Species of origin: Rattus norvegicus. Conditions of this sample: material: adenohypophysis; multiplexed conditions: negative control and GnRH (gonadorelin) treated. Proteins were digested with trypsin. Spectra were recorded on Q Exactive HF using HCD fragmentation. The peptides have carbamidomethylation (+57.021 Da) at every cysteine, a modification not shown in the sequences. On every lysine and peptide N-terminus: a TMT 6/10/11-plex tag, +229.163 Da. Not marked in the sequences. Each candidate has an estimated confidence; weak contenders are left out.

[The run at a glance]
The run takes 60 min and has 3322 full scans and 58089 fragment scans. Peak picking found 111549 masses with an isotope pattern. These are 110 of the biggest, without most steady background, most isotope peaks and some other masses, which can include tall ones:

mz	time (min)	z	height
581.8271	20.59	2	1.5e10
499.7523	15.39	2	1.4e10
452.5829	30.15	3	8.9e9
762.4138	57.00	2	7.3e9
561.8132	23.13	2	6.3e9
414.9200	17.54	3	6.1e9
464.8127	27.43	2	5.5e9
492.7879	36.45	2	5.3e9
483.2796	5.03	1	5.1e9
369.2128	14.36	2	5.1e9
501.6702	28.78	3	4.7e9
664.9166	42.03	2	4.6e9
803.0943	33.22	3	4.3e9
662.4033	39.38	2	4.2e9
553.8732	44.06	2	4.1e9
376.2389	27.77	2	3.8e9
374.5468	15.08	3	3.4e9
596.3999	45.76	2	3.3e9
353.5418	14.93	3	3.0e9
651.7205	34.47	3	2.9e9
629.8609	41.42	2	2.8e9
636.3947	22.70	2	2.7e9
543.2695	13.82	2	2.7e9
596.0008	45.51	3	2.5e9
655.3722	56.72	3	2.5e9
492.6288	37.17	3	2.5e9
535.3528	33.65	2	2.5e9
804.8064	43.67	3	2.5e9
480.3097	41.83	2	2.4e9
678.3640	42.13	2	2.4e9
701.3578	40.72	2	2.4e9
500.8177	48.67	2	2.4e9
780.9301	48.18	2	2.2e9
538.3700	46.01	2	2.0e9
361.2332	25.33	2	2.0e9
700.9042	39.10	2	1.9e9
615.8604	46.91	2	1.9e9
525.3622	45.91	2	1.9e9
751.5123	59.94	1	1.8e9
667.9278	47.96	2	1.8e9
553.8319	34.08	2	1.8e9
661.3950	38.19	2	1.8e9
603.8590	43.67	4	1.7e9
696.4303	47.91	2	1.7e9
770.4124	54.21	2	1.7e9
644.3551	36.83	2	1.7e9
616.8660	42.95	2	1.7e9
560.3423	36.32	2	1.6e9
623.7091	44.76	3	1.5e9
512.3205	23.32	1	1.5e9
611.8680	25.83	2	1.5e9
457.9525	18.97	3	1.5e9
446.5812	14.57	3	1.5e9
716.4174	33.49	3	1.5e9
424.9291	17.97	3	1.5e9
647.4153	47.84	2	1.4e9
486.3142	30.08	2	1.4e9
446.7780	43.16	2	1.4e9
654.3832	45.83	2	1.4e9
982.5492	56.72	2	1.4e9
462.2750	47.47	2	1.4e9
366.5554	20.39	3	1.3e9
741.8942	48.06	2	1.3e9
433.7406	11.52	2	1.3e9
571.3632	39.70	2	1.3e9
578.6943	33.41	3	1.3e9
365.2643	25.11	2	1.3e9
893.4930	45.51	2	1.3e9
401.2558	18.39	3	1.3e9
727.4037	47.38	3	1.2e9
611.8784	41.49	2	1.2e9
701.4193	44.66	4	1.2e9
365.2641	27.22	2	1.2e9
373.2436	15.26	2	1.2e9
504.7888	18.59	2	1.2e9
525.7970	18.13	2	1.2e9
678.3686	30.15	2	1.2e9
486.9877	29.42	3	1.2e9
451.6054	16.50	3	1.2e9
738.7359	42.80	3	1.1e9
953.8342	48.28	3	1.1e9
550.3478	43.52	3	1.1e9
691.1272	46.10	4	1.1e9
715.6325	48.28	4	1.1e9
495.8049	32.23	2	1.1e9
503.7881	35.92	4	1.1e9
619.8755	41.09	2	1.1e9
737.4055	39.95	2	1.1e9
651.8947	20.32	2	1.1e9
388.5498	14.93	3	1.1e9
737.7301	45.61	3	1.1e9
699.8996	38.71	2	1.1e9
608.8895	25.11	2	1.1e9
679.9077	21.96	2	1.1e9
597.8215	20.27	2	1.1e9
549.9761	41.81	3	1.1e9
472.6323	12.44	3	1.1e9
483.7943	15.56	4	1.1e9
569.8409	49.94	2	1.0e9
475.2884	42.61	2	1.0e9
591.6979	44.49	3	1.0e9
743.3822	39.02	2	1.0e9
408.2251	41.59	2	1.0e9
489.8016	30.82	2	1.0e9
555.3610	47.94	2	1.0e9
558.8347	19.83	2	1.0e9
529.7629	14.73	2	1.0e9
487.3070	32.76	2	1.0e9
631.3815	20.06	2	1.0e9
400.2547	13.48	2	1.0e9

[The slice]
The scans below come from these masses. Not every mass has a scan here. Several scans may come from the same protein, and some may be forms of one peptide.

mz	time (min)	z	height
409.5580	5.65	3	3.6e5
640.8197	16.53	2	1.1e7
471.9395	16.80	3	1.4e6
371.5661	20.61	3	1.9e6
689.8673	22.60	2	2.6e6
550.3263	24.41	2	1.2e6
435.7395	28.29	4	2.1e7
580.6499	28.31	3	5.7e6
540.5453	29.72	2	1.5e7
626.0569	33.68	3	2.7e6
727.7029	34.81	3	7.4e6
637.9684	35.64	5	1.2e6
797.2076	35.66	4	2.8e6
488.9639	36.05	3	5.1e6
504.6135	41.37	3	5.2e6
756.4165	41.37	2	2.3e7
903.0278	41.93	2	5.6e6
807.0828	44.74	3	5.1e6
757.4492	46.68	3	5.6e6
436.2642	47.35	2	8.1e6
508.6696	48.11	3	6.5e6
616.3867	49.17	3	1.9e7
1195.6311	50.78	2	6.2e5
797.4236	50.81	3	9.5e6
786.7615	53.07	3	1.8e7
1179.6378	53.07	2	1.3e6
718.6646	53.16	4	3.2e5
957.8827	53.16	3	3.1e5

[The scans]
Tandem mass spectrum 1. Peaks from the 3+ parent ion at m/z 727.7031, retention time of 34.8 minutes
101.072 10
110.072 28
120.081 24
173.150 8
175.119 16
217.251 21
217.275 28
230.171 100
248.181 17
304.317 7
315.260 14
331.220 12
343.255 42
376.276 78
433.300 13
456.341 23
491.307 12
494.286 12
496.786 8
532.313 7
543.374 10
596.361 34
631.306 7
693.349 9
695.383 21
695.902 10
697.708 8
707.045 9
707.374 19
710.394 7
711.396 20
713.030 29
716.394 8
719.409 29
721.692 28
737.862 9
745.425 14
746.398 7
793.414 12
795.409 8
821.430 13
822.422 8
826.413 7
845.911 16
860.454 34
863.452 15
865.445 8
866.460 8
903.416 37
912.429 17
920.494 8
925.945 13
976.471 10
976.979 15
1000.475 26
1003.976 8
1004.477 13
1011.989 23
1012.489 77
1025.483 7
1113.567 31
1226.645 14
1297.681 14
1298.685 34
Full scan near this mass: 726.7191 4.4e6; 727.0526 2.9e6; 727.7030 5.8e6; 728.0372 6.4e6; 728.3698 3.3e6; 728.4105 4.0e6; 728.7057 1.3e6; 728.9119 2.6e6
Matched peaks: no assignments
Likeliest peptide: unidentified

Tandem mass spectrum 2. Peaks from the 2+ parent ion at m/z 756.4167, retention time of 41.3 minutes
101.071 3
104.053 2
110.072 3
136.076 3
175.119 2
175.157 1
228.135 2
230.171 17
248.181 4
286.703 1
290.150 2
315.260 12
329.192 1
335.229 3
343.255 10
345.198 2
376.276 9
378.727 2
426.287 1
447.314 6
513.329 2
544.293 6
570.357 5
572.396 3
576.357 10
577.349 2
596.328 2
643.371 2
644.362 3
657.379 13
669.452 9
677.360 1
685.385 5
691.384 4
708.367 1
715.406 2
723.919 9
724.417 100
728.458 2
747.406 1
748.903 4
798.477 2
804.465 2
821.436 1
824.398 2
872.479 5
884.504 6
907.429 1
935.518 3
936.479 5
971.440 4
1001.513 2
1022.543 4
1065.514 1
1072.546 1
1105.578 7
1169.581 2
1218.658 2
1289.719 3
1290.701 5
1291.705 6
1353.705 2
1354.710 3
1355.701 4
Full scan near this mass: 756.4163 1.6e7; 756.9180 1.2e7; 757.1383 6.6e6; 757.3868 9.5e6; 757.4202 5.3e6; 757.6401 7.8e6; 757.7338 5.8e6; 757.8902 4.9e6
Matched peaks: 724.417 is p-CH4SO^2, 230.171 is intact tag, 315.260 is a1, 343.255 is b1, 576.357 is y3, 376.276 is y1, 1105.578 is y8-CH4SO, 447.314 is y2, 872.479 is b6-CH4SO, 936.479 is b6, 691.384 is y4, 1022.543 is y7, 935.518 is y6, 644.362 is b4-CH4SO, 1001.513 is b7-CH4SO, 804.465 is y5, 104.053 is M immonium, 1169.581 is y8, 821.436 is b5, 1065.514 is b7, 747.406 is p-H2O^2, 708.367 is b4
Likeliest peptide: IM[+15.9949]SMIDEAK (99%)
From: Apolipoprotein A-I (Apoa1, P04639)

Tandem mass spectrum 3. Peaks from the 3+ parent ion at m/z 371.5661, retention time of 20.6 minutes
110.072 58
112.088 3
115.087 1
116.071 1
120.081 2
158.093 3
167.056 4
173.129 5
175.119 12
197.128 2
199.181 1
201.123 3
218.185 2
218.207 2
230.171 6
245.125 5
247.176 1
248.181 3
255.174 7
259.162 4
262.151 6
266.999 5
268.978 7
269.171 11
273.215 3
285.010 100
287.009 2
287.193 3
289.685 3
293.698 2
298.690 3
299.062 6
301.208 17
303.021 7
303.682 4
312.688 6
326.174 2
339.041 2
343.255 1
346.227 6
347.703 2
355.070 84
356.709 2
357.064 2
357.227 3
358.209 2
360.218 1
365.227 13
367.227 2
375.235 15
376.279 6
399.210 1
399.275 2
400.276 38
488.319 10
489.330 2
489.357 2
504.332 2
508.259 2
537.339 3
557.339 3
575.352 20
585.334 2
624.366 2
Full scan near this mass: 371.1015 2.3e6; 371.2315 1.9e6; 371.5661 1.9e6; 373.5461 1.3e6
Matched peaks: 110.072 is H immonium, 400.276 is b2, 575.352 is y5, 301.208 is b1, 375.235 is y3, 365.227 is p-H2O^3, 175.119 is y1, 269.171 is b3^2, 488.319 is y4, 230.171 is intact tag, 312.688 is b4^2, 262.151 is y2, 173.129 is SL-CO internal, 245.125 is y2-NH3, 303.682 is b4-H2O^2, 158.093 is y1-NH3, 201.123 is SL internal, 273.215 is a1, 357.227 is y3-H2O, 557.339 is y5-H2O, 537.339 is b3, 112.088 is R-NH3 immonium, 347.703 is y6-H2O^2, 358.209 is y3-NH3, 624.366 is b4, 356.709 is y6^2
Likeliest peptide: AVHSLLSR via the M+1 peak (99%)
From: Transformation/transcription domain-associated protein (Trrap, A0ABK0M266)

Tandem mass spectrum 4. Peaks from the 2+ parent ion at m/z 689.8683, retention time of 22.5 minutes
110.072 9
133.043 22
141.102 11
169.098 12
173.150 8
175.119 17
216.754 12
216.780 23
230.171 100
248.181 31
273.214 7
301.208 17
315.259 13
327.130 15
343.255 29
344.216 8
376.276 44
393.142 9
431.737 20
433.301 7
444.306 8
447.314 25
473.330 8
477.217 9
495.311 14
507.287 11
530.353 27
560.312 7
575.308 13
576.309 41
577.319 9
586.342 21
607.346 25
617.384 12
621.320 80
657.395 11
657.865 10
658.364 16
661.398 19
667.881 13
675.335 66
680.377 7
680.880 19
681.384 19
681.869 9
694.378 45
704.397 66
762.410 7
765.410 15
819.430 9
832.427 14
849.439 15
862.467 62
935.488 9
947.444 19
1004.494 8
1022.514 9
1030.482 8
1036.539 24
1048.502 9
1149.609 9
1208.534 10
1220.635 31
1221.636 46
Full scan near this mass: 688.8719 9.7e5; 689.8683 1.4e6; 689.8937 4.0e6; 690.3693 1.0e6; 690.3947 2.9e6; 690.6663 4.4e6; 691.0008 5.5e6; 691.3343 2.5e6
Matched peaks: 230.171 is intact tag, 675.335 is b4, 704.397 is y4, 376.276 is y1, 607.346 is y3, 133.043 is C(cam) immonium, 301.208 is b1, 819.430 is y5, 273.214 is a1, 560.312 is b3
Likeliest peptide: ACVDPACK (98%)
From: Transformation/transcription domain-associated protein (Trrap, A0ABK0M266)
Likely also present: ITGCTSPGK [z=2] - 433.301 is y2, 444.306 is b2, 530.353 is y3, 617.384 is y4, 849.439 is b6, 935.488 is y7, 1036.539 is y8

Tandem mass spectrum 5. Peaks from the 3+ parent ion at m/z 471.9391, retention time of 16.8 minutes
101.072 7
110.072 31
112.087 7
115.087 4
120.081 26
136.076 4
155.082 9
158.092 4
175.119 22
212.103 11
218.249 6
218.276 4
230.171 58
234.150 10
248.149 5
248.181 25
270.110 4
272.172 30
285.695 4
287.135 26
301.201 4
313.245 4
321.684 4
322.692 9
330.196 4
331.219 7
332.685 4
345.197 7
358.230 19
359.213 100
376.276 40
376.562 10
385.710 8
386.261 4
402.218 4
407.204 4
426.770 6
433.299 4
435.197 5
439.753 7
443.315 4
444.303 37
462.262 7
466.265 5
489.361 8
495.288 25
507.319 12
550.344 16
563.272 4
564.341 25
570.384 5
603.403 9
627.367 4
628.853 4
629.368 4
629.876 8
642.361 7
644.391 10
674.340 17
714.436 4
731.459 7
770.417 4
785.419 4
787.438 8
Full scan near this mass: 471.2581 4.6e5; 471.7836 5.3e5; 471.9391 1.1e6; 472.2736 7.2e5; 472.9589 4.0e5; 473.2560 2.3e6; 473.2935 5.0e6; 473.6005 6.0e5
Matched peaks: 230.171 is intact tag, 110.072 is H immonium, 120.081 is F immonium, 287.135 is y3, 564.341 is b5^2, 495.288 is b2, 358.230 is b1, 644.391 is y4, 385.710 is b4^2, 101.072 is Q immonium, 642.361 is b3, 248.149 is b2^2, 466.265 is p-NH3^3, 270.110 is y3-NH3, 770.417 is b4, 627.367 is y4-NH3, 321.684 is b3^2
Likeliest peptide: QHFQKPGN (95%)
From: MICOS complex subunit (Apoo, M0R7V3)

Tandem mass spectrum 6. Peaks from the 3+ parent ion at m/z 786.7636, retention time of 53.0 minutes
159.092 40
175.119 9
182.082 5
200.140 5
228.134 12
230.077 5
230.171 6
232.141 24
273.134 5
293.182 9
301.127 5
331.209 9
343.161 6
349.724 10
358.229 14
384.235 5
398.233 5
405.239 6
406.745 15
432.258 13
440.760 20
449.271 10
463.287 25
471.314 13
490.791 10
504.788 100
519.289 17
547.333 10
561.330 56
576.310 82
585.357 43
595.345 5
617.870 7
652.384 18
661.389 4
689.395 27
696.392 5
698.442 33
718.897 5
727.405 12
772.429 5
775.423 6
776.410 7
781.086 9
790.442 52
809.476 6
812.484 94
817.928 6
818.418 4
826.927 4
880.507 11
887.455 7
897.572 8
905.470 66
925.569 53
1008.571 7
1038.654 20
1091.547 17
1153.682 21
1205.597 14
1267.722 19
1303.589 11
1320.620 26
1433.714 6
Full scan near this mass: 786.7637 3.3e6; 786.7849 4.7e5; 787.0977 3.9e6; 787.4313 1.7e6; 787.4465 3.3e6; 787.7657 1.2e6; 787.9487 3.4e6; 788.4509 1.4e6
Matched peaks: 812.484 is b5, 576.310 is y6, 905.470 is y9, 925.569 is b6, 790.442 is y8, 585.357 is b3, 159.092 is W immonium, 698.442 is b4, 689.395 is y7, 1320.620 is y12, 232.141 is y2, 1153.682 is b8, 1038.654 is b7, 1267.722 is b9, 519.289 is y5, 1091.547 is y10, 358.229 is b1, 1205.597 is y11, 471.314 is b2, 432.258 is y4, 228.134 is LN internal, 1303.589 is y12-NH3, 175.119 is y1, 781.086 is p-NH3^3, 331.209 is y3, 897.572 is a6, 887.455 is y16^2, 230.171 is intact tag, 1433.714 is y13, 343.161 is LDN internal, 273.134 is NW-CO internal, 301.127 is NW internal, 772.429 is y8-H2O, 200.140 is LN-CO internal, 230.077 is DN internal
Likeliest peptide: QLNLNLLDNWDTLGSTVGR (99%)
From: Apolipoprotein A-I (Apoa1, P04639)

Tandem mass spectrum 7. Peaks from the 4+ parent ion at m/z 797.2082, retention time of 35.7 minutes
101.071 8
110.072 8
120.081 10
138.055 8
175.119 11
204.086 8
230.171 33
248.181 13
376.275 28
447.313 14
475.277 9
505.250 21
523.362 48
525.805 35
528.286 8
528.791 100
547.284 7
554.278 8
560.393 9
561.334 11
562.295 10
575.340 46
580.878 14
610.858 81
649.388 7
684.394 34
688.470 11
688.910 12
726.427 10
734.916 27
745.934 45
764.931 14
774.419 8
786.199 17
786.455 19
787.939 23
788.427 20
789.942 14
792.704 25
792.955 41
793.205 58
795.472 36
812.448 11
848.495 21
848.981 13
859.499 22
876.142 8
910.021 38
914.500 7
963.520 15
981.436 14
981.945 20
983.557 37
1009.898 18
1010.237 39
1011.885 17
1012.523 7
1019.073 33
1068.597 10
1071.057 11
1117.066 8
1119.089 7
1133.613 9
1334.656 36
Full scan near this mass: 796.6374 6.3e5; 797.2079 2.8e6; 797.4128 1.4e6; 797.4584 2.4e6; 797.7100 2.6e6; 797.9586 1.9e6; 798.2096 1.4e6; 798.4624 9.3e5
Matched peaks: 610.858 is b7^2, 793.205 is p-NH3^4 iso1, 523.362 is y6^2, 575.340 is b6^2, 745.934 is y10^2, 792.955 is p-NH3^4, 910.021 is y13^2, 983.557 is y14^2, 795.472 is y11^2, 525.805 is b5^2, 684.394 is b8^2, 1019.073 is y15^2, 230.171 is intact tag, 376.275 is y1, 734.916 is b9^2, 792.704 is p-H2O^4, 859.499 is y12^2, 848.495 is b3, 786.455 is y11-H2O^2, 447.313 is y2, 789.942 is b10-H2O^2, 580.878 is y7^2, 688.910 is y9^2, 688.470 is b2, 1071.057 is b15^2, 120.081 is F immonium, 1068.597 is y16^2, 475.277 is b4^2, 560.393 is y3, 101.071 is Q immonium, 876.142 is b18^3
Likeliest peptide: KTCTTVAFTQVNSEDKGALAK (99%)
From: Large ribosomal subunit protein eL8 (Rpl7a, P62425)

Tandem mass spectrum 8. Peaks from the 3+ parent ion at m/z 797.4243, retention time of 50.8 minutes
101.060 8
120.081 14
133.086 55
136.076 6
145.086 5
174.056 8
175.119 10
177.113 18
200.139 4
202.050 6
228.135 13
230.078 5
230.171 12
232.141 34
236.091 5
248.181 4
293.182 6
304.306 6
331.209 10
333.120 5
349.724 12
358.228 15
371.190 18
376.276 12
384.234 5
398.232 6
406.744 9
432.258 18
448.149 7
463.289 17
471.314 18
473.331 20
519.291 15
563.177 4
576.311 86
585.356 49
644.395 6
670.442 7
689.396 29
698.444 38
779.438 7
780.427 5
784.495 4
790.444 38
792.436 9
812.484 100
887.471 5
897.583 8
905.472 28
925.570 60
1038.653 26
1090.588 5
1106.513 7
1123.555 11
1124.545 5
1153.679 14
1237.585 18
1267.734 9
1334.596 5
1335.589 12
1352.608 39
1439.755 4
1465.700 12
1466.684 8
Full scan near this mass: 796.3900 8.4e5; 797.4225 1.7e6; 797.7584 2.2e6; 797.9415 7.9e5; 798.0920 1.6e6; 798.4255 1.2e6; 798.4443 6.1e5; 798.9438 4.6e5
Compared with scan 6, this peptide measures about 31.98 Da heavier. Recurring here: that scan's y2, y3, y4, y5, y6, y7, y8 and y9. Moved by the same mass: scan 6's y11 to 1237.585, y12 to 1352.608, y13 to 1465.700.
Matched peaks: 812.484 is b5, 576.311 is y6, 925.570 is b6, 585.356 is b3, 1352.608 is y12, 698.444 is b4, 790.444 is y8, 232.141 is y2, 689.396 is y7, 905.472 is y9, 1038.653 is b7, 471.314 is b2, 1237.585 is y11, 432.258 is y4, 519.291 is y5, 358.228 is b1, 1153.679 is b8, 228.135 is LN internal, 230.171 is intact tag, 1335.589 is y12-NH3, 1465.700 is y13, 175.119 is y1, 331.209 is y3, 1267.734 is b9, 1106.513 is y10-NH3, 670.442 is a4, 448.149 is DNW[+31.9898] internal, 230.078 is DN internal, 1334.596 is y12-H2O, 333.120 is NW[+31.9898] internal, 200.139 is LN-CO internal, 784.495 is a5, 563.177 is DNW[+31.9898]D internal
Likeliest peptide: QLNLNLLDNW[+31.9898]DTLGSTVGR (90%)
From: Apolipoprotein A-I (Apoa1, P04639)

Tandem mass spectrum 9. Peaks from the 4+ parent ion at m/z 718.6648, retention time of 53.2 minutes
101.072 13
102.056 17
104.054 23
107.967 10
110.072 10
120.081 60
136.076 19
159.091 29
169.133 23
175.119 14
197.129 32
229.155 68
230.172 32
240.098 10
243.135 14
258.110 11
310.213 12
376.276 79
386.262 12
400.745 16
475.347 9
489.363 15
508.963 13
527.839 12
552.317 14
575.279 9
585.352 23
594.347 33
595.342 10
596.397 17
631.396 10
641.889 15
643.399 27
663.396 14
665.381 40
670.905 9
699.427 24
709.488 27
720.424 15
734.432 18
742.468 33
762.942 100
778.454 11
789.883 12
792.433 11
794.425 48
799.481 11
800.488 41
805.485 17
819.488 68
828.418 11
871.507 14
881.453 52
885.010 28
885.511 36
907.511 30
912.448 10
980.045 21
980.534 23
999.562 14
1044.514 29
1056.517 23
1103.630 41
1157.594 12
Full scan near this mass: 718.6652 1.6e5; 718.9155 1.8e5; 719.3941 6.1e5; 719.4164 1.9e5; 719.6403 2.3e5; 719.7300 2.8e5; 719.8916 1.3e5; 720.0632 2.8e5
Matched peaks: 762.942 is b11^2, 376.276 is y1, 819.488 is b12^2, 794.425 is y4, 1103.630 is y7, 665.381 is y3, 885.511 is b13^2 iso1, 594.347 is y2, 230.172 is intact tag, 907.511 is y5, 159.091 is W immonium, 885.010 is b13^2, 104.054 is M immonium, 585.352 is b7^2, 734.432 is b10^2, 102.056 is E immonium, 641.889 is b8^2, 552.317 is y7^2, 101.072 is Q immonium, 527.839 is b6^2, 310.213 is PVL internal
Likeliest peptide: AKPALDDLGQGLMPVLEAW[+31.9898]K (90%)
From: Apolipoprotein A-I (Apoa1, P04639)

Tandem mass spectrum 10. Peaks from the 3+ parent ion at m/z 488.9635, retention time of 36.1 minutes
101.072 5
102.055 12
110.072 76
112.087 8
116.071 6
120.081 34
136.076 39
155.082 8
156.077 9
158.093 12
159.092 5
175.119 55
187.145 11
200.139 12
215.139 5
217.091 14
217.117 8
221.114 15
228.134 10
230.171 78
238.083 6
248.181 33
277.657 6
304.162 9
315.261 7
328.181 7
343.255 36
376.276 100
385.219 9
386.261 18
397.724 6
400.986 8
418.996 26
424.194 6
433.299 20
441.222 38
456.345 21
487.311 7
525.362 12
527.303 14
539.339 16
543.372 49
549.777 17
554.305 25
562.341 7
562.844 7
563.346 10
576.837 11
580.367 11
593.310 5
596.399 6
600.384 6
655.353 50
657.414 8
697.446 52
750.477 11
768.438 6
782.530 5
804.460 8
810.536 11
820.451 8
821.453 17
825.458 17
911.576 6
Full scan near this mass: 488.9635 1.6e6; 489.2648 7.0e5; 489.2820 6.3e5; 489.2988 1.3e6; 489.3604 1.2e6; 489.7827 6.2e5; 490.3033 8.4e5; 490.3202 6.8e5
Matched peaks: 230.171 is intact tag, 110.072 is H immonium, 175.119 is y1, 697.446 is b5, 655.353 is y5, 543.372 is b3, 441.222 is y3, 343.255 is b1, 554.305 is y4, 825.458 is y7, 221.114 is y3^2, 158.093 is y1-NH3, 525.362 is b3-H2O, 102.055 is E immonium, 810.536 is b6, 187.145 is LT-CO internal, 304.162 is y2, 155.082 is PG internal, 112.087 is R-NH3 immonium, 328.181 is y5^2, 315.261 is a1, 768.438 is y6, 277.657 is y4^2, 424.194 is y3-NH3, 911.576 is b7, 215.139 is LT internal
Likeliest peptide: ILSPGLTIHER (99%)
From: Synaptotagmin-like protein 2 (Sytl2, A0A8I6AM63)

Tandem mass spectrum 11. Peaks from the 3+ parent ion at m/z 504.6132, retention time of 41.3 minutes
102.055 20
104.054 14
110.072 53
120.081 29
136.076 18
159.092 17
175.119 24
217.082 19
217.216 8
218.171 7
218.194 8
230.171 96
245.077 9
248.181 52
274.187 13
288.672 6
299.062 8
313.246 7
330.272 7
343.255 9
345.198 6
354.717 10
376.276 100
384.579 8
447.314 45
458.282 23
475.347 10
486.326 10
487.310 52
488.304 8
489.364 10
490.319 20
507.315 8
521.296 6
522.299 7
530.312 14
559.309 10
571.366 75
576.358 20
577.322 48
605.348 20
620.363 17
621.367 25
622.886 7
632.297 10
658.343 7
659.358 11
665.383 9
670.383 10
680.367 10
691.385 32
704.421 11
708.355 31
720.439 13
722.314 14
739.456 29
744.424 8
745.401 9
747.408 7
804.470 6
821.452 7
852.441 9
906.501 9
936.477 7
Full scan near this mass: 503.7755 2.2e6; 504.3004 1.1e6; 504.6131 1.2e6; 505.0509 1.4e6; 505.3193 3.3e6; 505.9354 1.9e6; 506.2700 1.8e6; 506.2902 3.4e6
Same neutral mass as scan 2, at another charge and at about the same time. Shared peaks include scan 2's b1, b5, b6, y1, y2, y3, y4 and y5.
Matched peaks: 376.276 is y1, 230.171 is intact tag, 577.322 is b3, 447.314 is y2, 691.385 is y4, 576.358 is y3, 102.055 is E immonium, 104.054 is M immonium, 559.309 is b3-H2O, 343.255 is b1, 821.452 is b5, 936.477 is b6, 804.470 is y5
Likeliest peptide: IM[+15.9949]SMIDEAK (99%)
From: Apolipoprotein A-I (Apoa1, P04639)

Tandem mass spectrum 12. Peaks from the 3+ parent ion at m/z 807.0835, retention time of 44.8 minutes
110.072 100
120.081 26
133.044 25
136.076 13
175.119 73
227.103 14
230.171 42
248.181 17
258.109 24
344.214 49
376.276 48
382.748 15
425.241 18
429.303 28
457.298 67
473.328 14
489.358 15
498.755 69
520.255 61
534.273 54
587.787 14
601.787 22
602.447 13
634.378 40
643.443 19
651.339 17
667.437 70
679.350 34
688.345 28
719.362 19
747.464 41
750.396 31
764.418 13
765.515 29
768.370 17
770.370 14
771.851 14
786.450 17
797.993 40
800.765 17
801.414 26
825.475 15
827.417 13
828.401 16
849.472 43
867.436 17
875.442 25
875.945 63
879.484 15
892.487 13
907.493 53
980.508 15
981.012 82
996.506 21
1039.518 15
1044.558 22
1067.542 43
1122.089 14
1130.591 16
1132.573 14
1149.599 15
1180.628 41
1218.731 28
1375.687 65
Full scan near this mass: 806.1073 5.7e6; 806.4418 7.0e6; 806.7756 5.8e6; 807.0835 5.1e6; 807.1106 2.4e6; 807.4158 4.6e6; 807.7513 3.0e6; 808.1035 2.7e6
Matched peaks: 110.072 is H immonium, 175.119 is y1, 1375.687 is y11, 875.945 is b13-H2O^2, 907.493 is b6, 230.171 is intact tag, 747.464 is b5, 634.378 is b4, 679.350 is y11-H2O^2, 688.345 is y11^2, 120.081 is F immonium, 801.414 is p-NH3^3, 133.044 is C(cam) immonium, 1044.558 is b7, 651.339 is y5, 828.401 is b12^2, 1149.599 is y9, 1132.573 is y9-NH3, 764.418 is y6, 136.076 is Y immonium, 892.487 is y7
Likeliest peptide: GYLAICHPEEQQLSFIER (99%)
From: Transformation/transcription domain-associated protein (Trrap, A0ABK0M266)

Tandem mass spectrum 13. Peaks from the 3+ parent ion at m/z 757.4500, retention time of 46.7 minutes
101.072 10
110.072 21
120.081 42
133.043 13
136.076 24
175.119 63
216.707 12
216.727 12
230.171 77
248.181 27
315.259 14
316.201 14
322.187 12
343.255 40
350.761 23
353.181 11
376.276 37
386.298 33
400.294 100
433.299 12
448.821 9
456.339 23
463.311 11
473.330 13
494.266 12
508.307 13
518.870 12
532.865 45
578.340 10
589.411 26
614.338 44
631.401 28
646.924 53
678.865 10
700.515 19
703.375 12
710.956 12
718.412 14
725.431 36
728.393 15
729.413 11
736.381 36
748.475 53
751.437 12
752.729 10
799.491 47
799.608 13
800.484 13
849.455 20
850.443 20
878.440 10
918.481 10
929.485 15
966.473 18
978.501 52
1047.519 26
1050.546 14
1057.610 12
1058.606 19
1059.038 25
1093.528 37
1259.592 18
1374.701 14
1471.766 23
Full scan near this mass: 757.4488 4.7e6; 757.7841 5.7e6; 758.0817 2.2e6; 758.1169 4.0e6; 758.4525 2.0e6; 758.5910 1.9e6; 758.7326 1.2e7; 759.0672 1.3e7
Matched peaks: 400.294 is b3^2, 230.171 is intact tag, 175.119 is y1, 646.924 is b8^2, 978.501 is y8, 532.865 is b6^2, 120.081 is F immonium, 343.255 is b1, 1093.528 is y9, 736.381 is y13^2, 589.411 is b7^2, 350.761 is b2^2, 1471.766 is y13, 850.443 is y7, 700.515 is b2, 315.259 is a1, 1374.701 is y12, 710.956 is b9^2, 703.375 is y6, 101.072 is Q immonium, 448.821 is b4^2
Likeliest peptide: LKVPPAIN[+0.9840]QFTQALDR (99%)
From: Large ribosomal subunit protein eL8 (Rpl7a, P62425)

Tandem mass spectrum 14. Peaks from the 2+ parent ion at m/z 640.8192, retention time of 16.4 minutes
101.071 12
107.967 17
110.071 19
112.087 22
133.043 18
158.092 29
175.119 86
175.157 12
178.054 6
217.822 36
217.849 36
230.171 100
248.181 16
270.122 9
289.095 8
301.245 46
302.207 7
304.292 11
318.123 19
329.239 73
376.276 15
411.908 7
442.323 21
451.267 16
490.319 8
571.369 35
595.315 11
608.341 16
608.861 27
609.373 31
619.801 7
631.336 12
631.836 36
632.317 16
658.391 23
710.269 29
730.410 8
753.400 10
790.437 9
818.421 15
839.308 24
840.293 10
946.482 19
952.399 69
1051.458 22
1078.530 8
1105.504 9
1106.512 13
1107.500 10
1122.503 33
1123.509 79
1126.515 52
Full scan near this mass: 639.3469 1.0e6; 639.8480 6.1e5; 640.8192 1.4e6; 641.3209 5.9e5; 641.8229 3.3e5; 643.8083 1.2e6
Matched peaks: 230.171 is intact tag, 175.119 is y1, 329.239 is b1, 952.399 is y7, 301.245 is a1, 571.369 is b3, 710.269 is y5, 158.092 is y1-NH3, 839.308 is y6, 658.391 is b4, 112.087 is R-NH3 immonium, 442.323 is b2, 946.482 is b6, 318.123 is y2-NH3, 133.043 is C(cam) immonium, 632.317 is p-NH3^2, 818.421 is b5, 1106.512 is b7, 101.071 is Q immonium, 289.095 is CQ internal
Likeliest peptide: VIESCQCR (99%)
From: Selenoprotein P (Selenop, P25236)

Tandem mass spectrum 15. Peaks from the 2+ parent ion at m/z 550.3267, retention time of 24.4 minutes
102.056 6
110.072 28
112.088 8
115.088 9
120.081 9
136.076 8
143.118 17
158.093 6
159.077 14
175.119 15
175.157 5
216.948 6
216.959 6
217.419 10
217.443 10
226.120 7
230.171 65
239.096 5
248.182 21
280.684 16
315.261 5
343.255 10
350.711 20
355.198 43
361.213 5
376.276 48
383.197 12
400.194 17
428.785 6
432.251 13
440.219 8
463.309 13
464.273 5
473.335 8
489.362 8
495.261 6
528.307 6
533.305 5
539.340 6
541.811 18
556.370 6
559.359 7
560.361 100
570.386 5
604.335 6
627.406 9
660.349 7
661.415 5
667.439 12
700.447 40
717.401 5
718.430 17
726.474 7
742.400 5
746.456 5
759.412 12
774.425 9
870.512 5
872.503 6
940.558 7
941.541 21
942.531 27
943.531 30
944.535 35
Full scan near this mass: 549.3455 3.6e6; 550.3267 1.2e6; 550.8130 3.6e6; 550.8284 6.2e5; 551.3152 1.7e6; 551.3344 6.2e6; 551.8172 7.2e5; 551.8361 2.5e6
Matched peaks: no assignments
Likeliest peptide: not identified

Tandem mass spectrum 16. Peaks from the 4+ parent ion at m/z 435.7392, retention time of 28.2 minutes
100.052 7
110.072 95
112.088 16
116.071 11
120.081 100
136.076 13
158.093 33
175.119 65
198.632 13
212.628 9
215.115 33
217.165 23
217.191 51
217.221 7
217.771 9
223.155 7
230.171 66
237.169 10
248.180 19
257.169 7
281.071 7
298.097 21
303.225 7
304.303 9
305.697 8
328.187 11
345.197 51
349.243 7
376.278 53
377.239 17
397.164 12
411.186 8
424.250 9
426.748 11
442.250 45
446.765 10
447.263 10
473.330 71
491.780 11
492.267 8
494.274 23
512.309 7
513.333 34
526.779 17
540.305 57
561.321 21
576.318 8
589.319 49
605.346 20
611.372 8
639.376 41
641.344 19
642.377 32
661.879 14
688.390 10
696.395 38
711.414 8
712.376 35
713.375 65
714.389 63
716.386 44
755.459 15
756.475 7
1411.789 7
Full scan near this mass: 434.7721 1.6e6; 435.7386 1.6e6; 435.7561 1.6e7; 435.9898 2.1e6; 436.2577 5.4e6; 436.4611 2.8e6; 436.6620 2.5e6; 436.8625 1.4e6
Matched peaks: 120.081 is F immonium, 110.072 is H immonium, 230.171 is intact tag, 376.278 is y1, 345.197 is b1, 589.319 is b3, 442.250 is b2, 513.333 is y2, 642.377 is y3, 561.321 is a3, 641.344 is y8-NH3^2, 526.779 is y6^2, 755.459 is y4, 397.164 is VCH internal, 688.390 is b4, 447.263 is y5^2 iso1, 446.765 is y5^2, 576.318 is y7^2, 257.169 is y2^2
Likeliest peptide: DPFVCHIEHK (99%)
From: Zinc-alpha-2-glycoprotein (Azgp1, Q63678)

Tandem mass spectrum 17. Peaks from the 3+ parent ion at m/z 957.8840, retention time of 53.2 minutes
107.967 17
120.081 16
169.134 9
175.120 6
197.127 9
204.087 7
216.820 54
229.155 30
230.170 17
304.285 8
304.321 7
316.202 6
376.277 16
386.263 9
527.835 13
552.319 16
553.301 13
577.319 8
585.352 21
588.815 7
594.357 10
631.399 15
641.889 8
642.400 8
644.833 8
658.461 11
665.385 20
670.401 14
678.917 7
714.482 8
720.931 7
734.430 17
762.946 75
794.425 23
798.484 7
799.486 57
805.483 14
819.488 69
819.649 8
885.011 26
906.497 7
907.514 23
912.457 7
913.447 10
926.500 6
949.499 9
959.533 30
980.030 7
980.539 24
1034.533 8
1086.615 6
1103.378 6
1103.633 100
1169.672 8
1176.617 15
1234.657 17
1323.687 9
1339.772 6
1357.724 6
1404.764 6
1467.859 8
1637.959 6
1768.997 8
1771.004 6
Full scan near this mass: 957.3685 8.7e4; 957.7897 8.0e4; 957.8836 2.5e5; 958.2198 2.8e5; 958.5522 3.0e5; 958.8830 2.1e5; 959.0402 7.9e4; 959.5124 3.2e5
The same neutral mass as scan 9, at another charge and at about the same time. The peaks in common include scan 9's b12^2, b13^2, y1, y3, y4, y5, y7 and y7^2.
Matched peaks: 1103.633 is y7, 762.946 is b11^2, 819.488 is b12^2, 885.011 is b13^2, 794.425 is y4, 907.514 is y5, 585.352 is b7^2, 665.385 is y3, 230.170 is intact tag, 1234.657 is y8, 734.430 is b10^2, 376.277 is y1, 552.319 is y7^2, 670.401 is b9^2, 527.835 is b6^2, 658.461 is b2, 169.134 is PV-CO internal, 197.127 is PV internal, 1169.672 is b7, 1768.997 is b13, 641.889 is b8^2, 577.319 is y2-NH3, 1467.859 is b10, 1339.772 is b9, 1404.764 is y10, 1637.959 is b12, 1086.615 is y7-NH3
Likeliest peptide: AKPALDDLGQGLMPVLEAW[+31.9898]K (90%)
From: Apolipoprotein A-I (Apoa1, P04639)

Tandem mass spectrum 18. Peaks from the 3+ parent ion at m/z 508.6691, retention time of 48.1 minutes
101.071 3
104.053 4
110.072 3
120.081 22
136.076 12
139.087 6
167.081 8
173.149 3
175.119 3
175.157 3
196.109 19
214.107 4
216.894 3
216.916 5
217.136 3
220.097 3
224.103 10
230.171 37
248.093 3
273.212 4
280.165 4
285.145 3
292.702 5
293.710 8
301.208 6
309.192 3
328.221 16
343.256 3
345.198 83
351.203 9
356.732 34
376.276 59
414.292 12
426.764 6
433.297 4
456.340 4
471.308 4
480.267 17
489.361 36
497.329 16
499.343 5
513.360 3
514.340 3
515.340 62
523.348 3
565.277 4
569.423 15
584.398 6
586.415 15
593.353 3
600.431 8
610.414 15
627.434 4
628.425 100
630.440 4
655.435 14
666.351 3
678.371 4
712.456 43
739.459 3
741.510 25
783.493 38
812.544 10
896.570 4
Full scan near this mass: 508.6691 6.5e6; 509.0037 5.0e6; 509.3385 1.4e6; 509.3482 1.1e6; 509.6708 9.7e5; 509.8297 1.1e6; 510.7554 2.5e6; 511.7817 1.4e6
Matched peaks: no assignments
Likeliest peptide: not identified

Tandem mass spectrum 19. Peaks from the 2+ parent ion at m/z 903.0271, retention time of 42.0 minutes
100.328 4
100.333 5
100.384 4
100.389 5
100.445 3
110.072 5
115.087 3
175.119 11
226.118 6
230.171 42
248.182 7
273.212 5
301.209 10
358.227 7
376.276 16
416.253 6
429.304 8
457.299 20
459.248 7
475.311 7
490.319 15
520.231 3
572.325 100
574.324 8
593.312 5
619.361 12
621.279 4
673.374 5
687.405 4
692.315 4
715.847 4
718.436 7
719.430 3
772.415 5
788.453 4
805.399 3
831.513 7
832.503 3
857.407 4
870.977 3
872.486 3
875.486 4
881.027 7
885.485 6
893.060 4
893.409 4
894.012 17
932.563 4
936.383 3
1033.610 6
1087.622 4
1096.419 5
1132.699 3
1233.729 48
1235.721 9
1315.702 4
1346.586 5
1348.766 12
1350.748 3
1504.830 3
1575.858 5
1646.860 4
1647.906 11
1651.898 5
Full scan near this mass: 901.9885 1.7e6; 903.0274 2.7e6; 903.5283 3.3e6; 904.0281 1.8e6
Matched peaks: 572.325 is b4, 1233.729 is y9, 230.171 is intact tag, 457.299 is b3, 894.012 is p-H2O^2, 376.276 is y1, 490.319 is y2, 1348.766 is y10, 619.361 is y3, 301.209 is b1, 429.304 is a3, 358.227 is b2, 831.513 is y5, 718.436 is y4, 1033.610 is y7, 273.212 is a1, 673.374 is b5, 932.563 is y6, 1087.622 is b9, 1504.830 is y12
Likeliest peptide: AGVN[+0.9840]TVTTLVENK (99%)
From: Large ribosomal subunit protein eL8 (Rpl7a, P62425)

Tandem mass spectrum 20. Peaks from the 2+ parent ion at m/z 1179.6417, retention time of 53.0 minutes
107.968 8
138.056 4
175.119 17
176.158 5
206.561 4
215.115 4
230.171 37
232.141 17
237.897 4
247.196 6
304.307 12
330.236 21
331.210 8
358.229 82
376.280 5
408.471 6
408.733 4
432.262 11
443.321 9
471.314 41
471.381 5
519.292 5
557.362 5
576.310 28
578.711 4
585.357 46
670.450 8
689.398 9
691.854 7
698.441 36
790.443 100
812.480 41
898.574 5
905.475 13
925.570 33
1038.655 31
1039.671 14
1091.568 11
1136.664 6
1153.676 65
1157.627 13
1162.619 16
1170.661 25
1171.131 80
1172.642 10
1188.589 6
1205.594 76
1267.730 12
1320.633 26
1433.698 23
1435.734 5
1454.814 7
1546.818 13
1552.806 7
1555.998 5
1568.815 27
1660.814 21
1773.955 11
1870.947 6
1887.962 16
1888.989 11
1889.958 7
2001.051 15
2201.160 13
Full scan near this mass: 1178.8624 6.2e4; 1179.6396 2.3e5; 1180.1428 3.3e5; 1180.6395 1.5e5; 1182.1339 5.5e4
The same neutral mass as scan 6, in a different charge state and at about the same time. Recurring here: that scan's y6, y7, y8, y9, y10, y11, y12 and y13.
Matched peaks: 790.443 is y8, 358.229 is b1, 1171.131 is p-NH3^2, 1205.594 is y11, 1153.676 is b8, 585.357 is b3, 812.480 is b5, 471.314 is b2, 230.171 is intact tag, 698.441 is b4, 925.570 is b6, 1038.655 is b7, 576.310 is y6, 1568.815 is b11, 1320.633 is y12, 1433.698 is y13, 1660.814 is y15, 330.236 is a1, 175.119 is y1, 232.141 is y2, 1887.962 is y17, 2001.051 is y18, 905.475 is y9, 1267.730 is b9, 432.262 is y4, 1091.568 is y10, 689.398 is y7, 443.321 is a2, 670.450 is a4, 331.210 is y3, 1136.664 is b8-NH3, 1870.947 is y17-NH3, 519.292 is y5, 557.362 is a3, 215.115 is y2-NH3
Likeliest peptide: QLNLNLLDNWDTLGSTVGR (99%)
From: Apolipoprotein A-I (Apoa1, P04639)

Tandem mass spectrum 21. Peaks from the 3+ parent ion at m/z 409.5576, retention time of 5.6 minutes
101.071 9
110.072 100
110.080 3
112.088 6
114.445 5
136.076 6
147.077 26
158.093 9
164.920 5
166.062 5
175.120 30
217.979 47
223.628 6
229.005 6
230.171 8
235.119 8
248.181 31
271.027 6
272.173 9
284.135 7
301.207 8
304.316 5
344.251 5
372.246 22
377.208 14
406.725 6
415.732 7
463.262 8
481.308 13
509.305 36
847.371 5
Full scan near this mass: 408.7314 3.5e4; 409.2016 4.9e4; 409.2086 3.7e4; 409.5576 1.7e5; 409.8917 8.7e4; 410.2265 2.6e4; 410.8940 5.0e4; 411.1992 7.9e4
Matched peaks: no assignments
Likeliest peptide: no peptide assigned

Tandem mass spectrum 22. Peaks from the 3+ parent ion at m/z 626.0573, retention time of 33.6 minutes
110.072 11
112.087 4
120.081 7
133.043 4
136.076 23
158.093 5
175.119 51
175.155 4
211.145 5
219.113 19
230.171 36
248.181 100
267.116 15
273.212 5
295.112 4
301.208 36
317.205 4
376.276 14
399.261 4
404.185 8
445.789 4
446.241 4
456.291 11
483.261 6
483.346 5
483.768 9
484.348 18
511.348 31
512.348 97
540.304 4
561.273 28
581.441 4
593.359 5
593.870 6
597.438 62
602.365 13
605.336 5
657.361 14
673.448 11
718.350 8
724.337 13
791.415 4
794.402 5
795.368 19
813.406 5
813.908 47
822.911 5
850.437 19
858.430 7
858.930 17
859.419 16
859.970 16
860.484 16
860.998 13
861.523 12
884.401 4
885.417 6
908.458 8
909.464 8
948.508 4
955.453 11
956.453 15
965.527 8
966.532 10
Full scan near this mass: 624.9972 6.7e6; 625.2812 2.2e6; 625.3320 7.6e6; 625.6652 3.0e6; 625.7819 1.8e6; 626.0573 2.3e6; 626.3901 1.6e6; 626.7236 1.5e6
Matched peaks: no assignments
Likeliest peptide: no reliable match

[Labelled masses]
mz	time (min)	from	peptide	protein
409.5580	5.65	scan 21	no label	-
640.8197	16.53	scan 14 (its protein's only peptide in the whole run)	VIESCQCR	Selenop (rests on one peptide)
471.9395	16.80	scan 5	QHFQKPGN	Apoo
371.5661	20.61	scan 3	AVHSLLSR via the M+1 peak	Trrap
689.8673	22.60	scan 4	ACVDPACK	Trrap
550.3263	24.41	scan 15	no label	-
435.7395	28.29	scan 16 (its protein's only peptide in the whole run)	DPFVCHIEHK	Azgp1 (rests on one peptide)
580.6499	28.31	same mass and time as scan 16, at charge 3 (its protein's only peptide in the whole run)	DPFVCHIEHK	Azgp1 (rests on one peptide)
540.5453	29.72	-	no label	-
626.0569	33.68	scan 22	no label	-
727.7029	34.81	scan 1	no label	-
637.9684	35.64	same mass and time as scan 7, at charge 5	KTCTTVAFTQVNSEDKGALAK	Rpl7a
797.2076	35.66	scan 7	KTCTTVAFTQVNSEDKGALAK	Rpl7a
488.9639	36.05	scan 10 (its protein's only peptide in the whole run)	ILSPGLTIHER	Sytl2 (rests on one peptide)
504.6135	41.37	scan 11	IM[+15.9949]SMIDEAK	Apoa1
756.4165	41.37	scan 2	IM[+15.9949]SMIDEAK	Apoa1
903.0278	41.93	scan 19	AGVN[+0.9840]TVTTLVENK	Rpl7a
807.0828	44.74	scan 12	GYLAICHPEEQQLSFIER	Trrap
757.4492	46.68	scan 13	LKVPPAIN[+0.9840]QFTQALDR	Rpl7a
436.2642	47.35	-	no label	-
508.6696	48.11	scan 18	no label	-
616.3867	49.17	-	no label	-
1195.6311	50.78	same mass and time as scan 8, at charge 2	QLNLNLLDNW[+31.9898]DTLGSTVGR	Apoa1
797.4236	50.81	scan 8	QLNLNLLDNW[+31.9898]DTLGSTVGR	Apoa1
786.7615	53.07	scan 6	QLNLNLLDNWDTLGSTVGR	Apoa1
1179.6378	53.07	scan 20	QLNLNLLDNWDTLGSTVGR	Apoa1
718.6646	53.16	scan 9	AKPALDDLGQGLMPVLEAW[+31.9898]K	Apoa1
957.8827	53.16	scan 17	AKPALDDLGQGLMPVLEAW[+31.9898]K	Apoa1

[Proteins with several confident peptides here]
- Scans 2, 6, 8, 9, 11, 17 and 20: 3 peptides of Apolipoprotein A-I (Apoa1, P04639). These scans cover residues 64-82, 224-243 and 246-254 of its 259 residues.
- Scans 3, 4 and 12: 3 peptides of Transformation/transcription domain-associated protein (Trrap, A0ABK0M266). These scans cover residues 1881-1888, 2217-2224 and 2896-2913 of its 3899 residues.
- Scans 7, 13 and 19: 3 peptides of Large ribosomal subunit protein eL8 (Rpl7a, P62425). These scans cover residues 74-89, 138-150 and 197-217 of its 266 residues.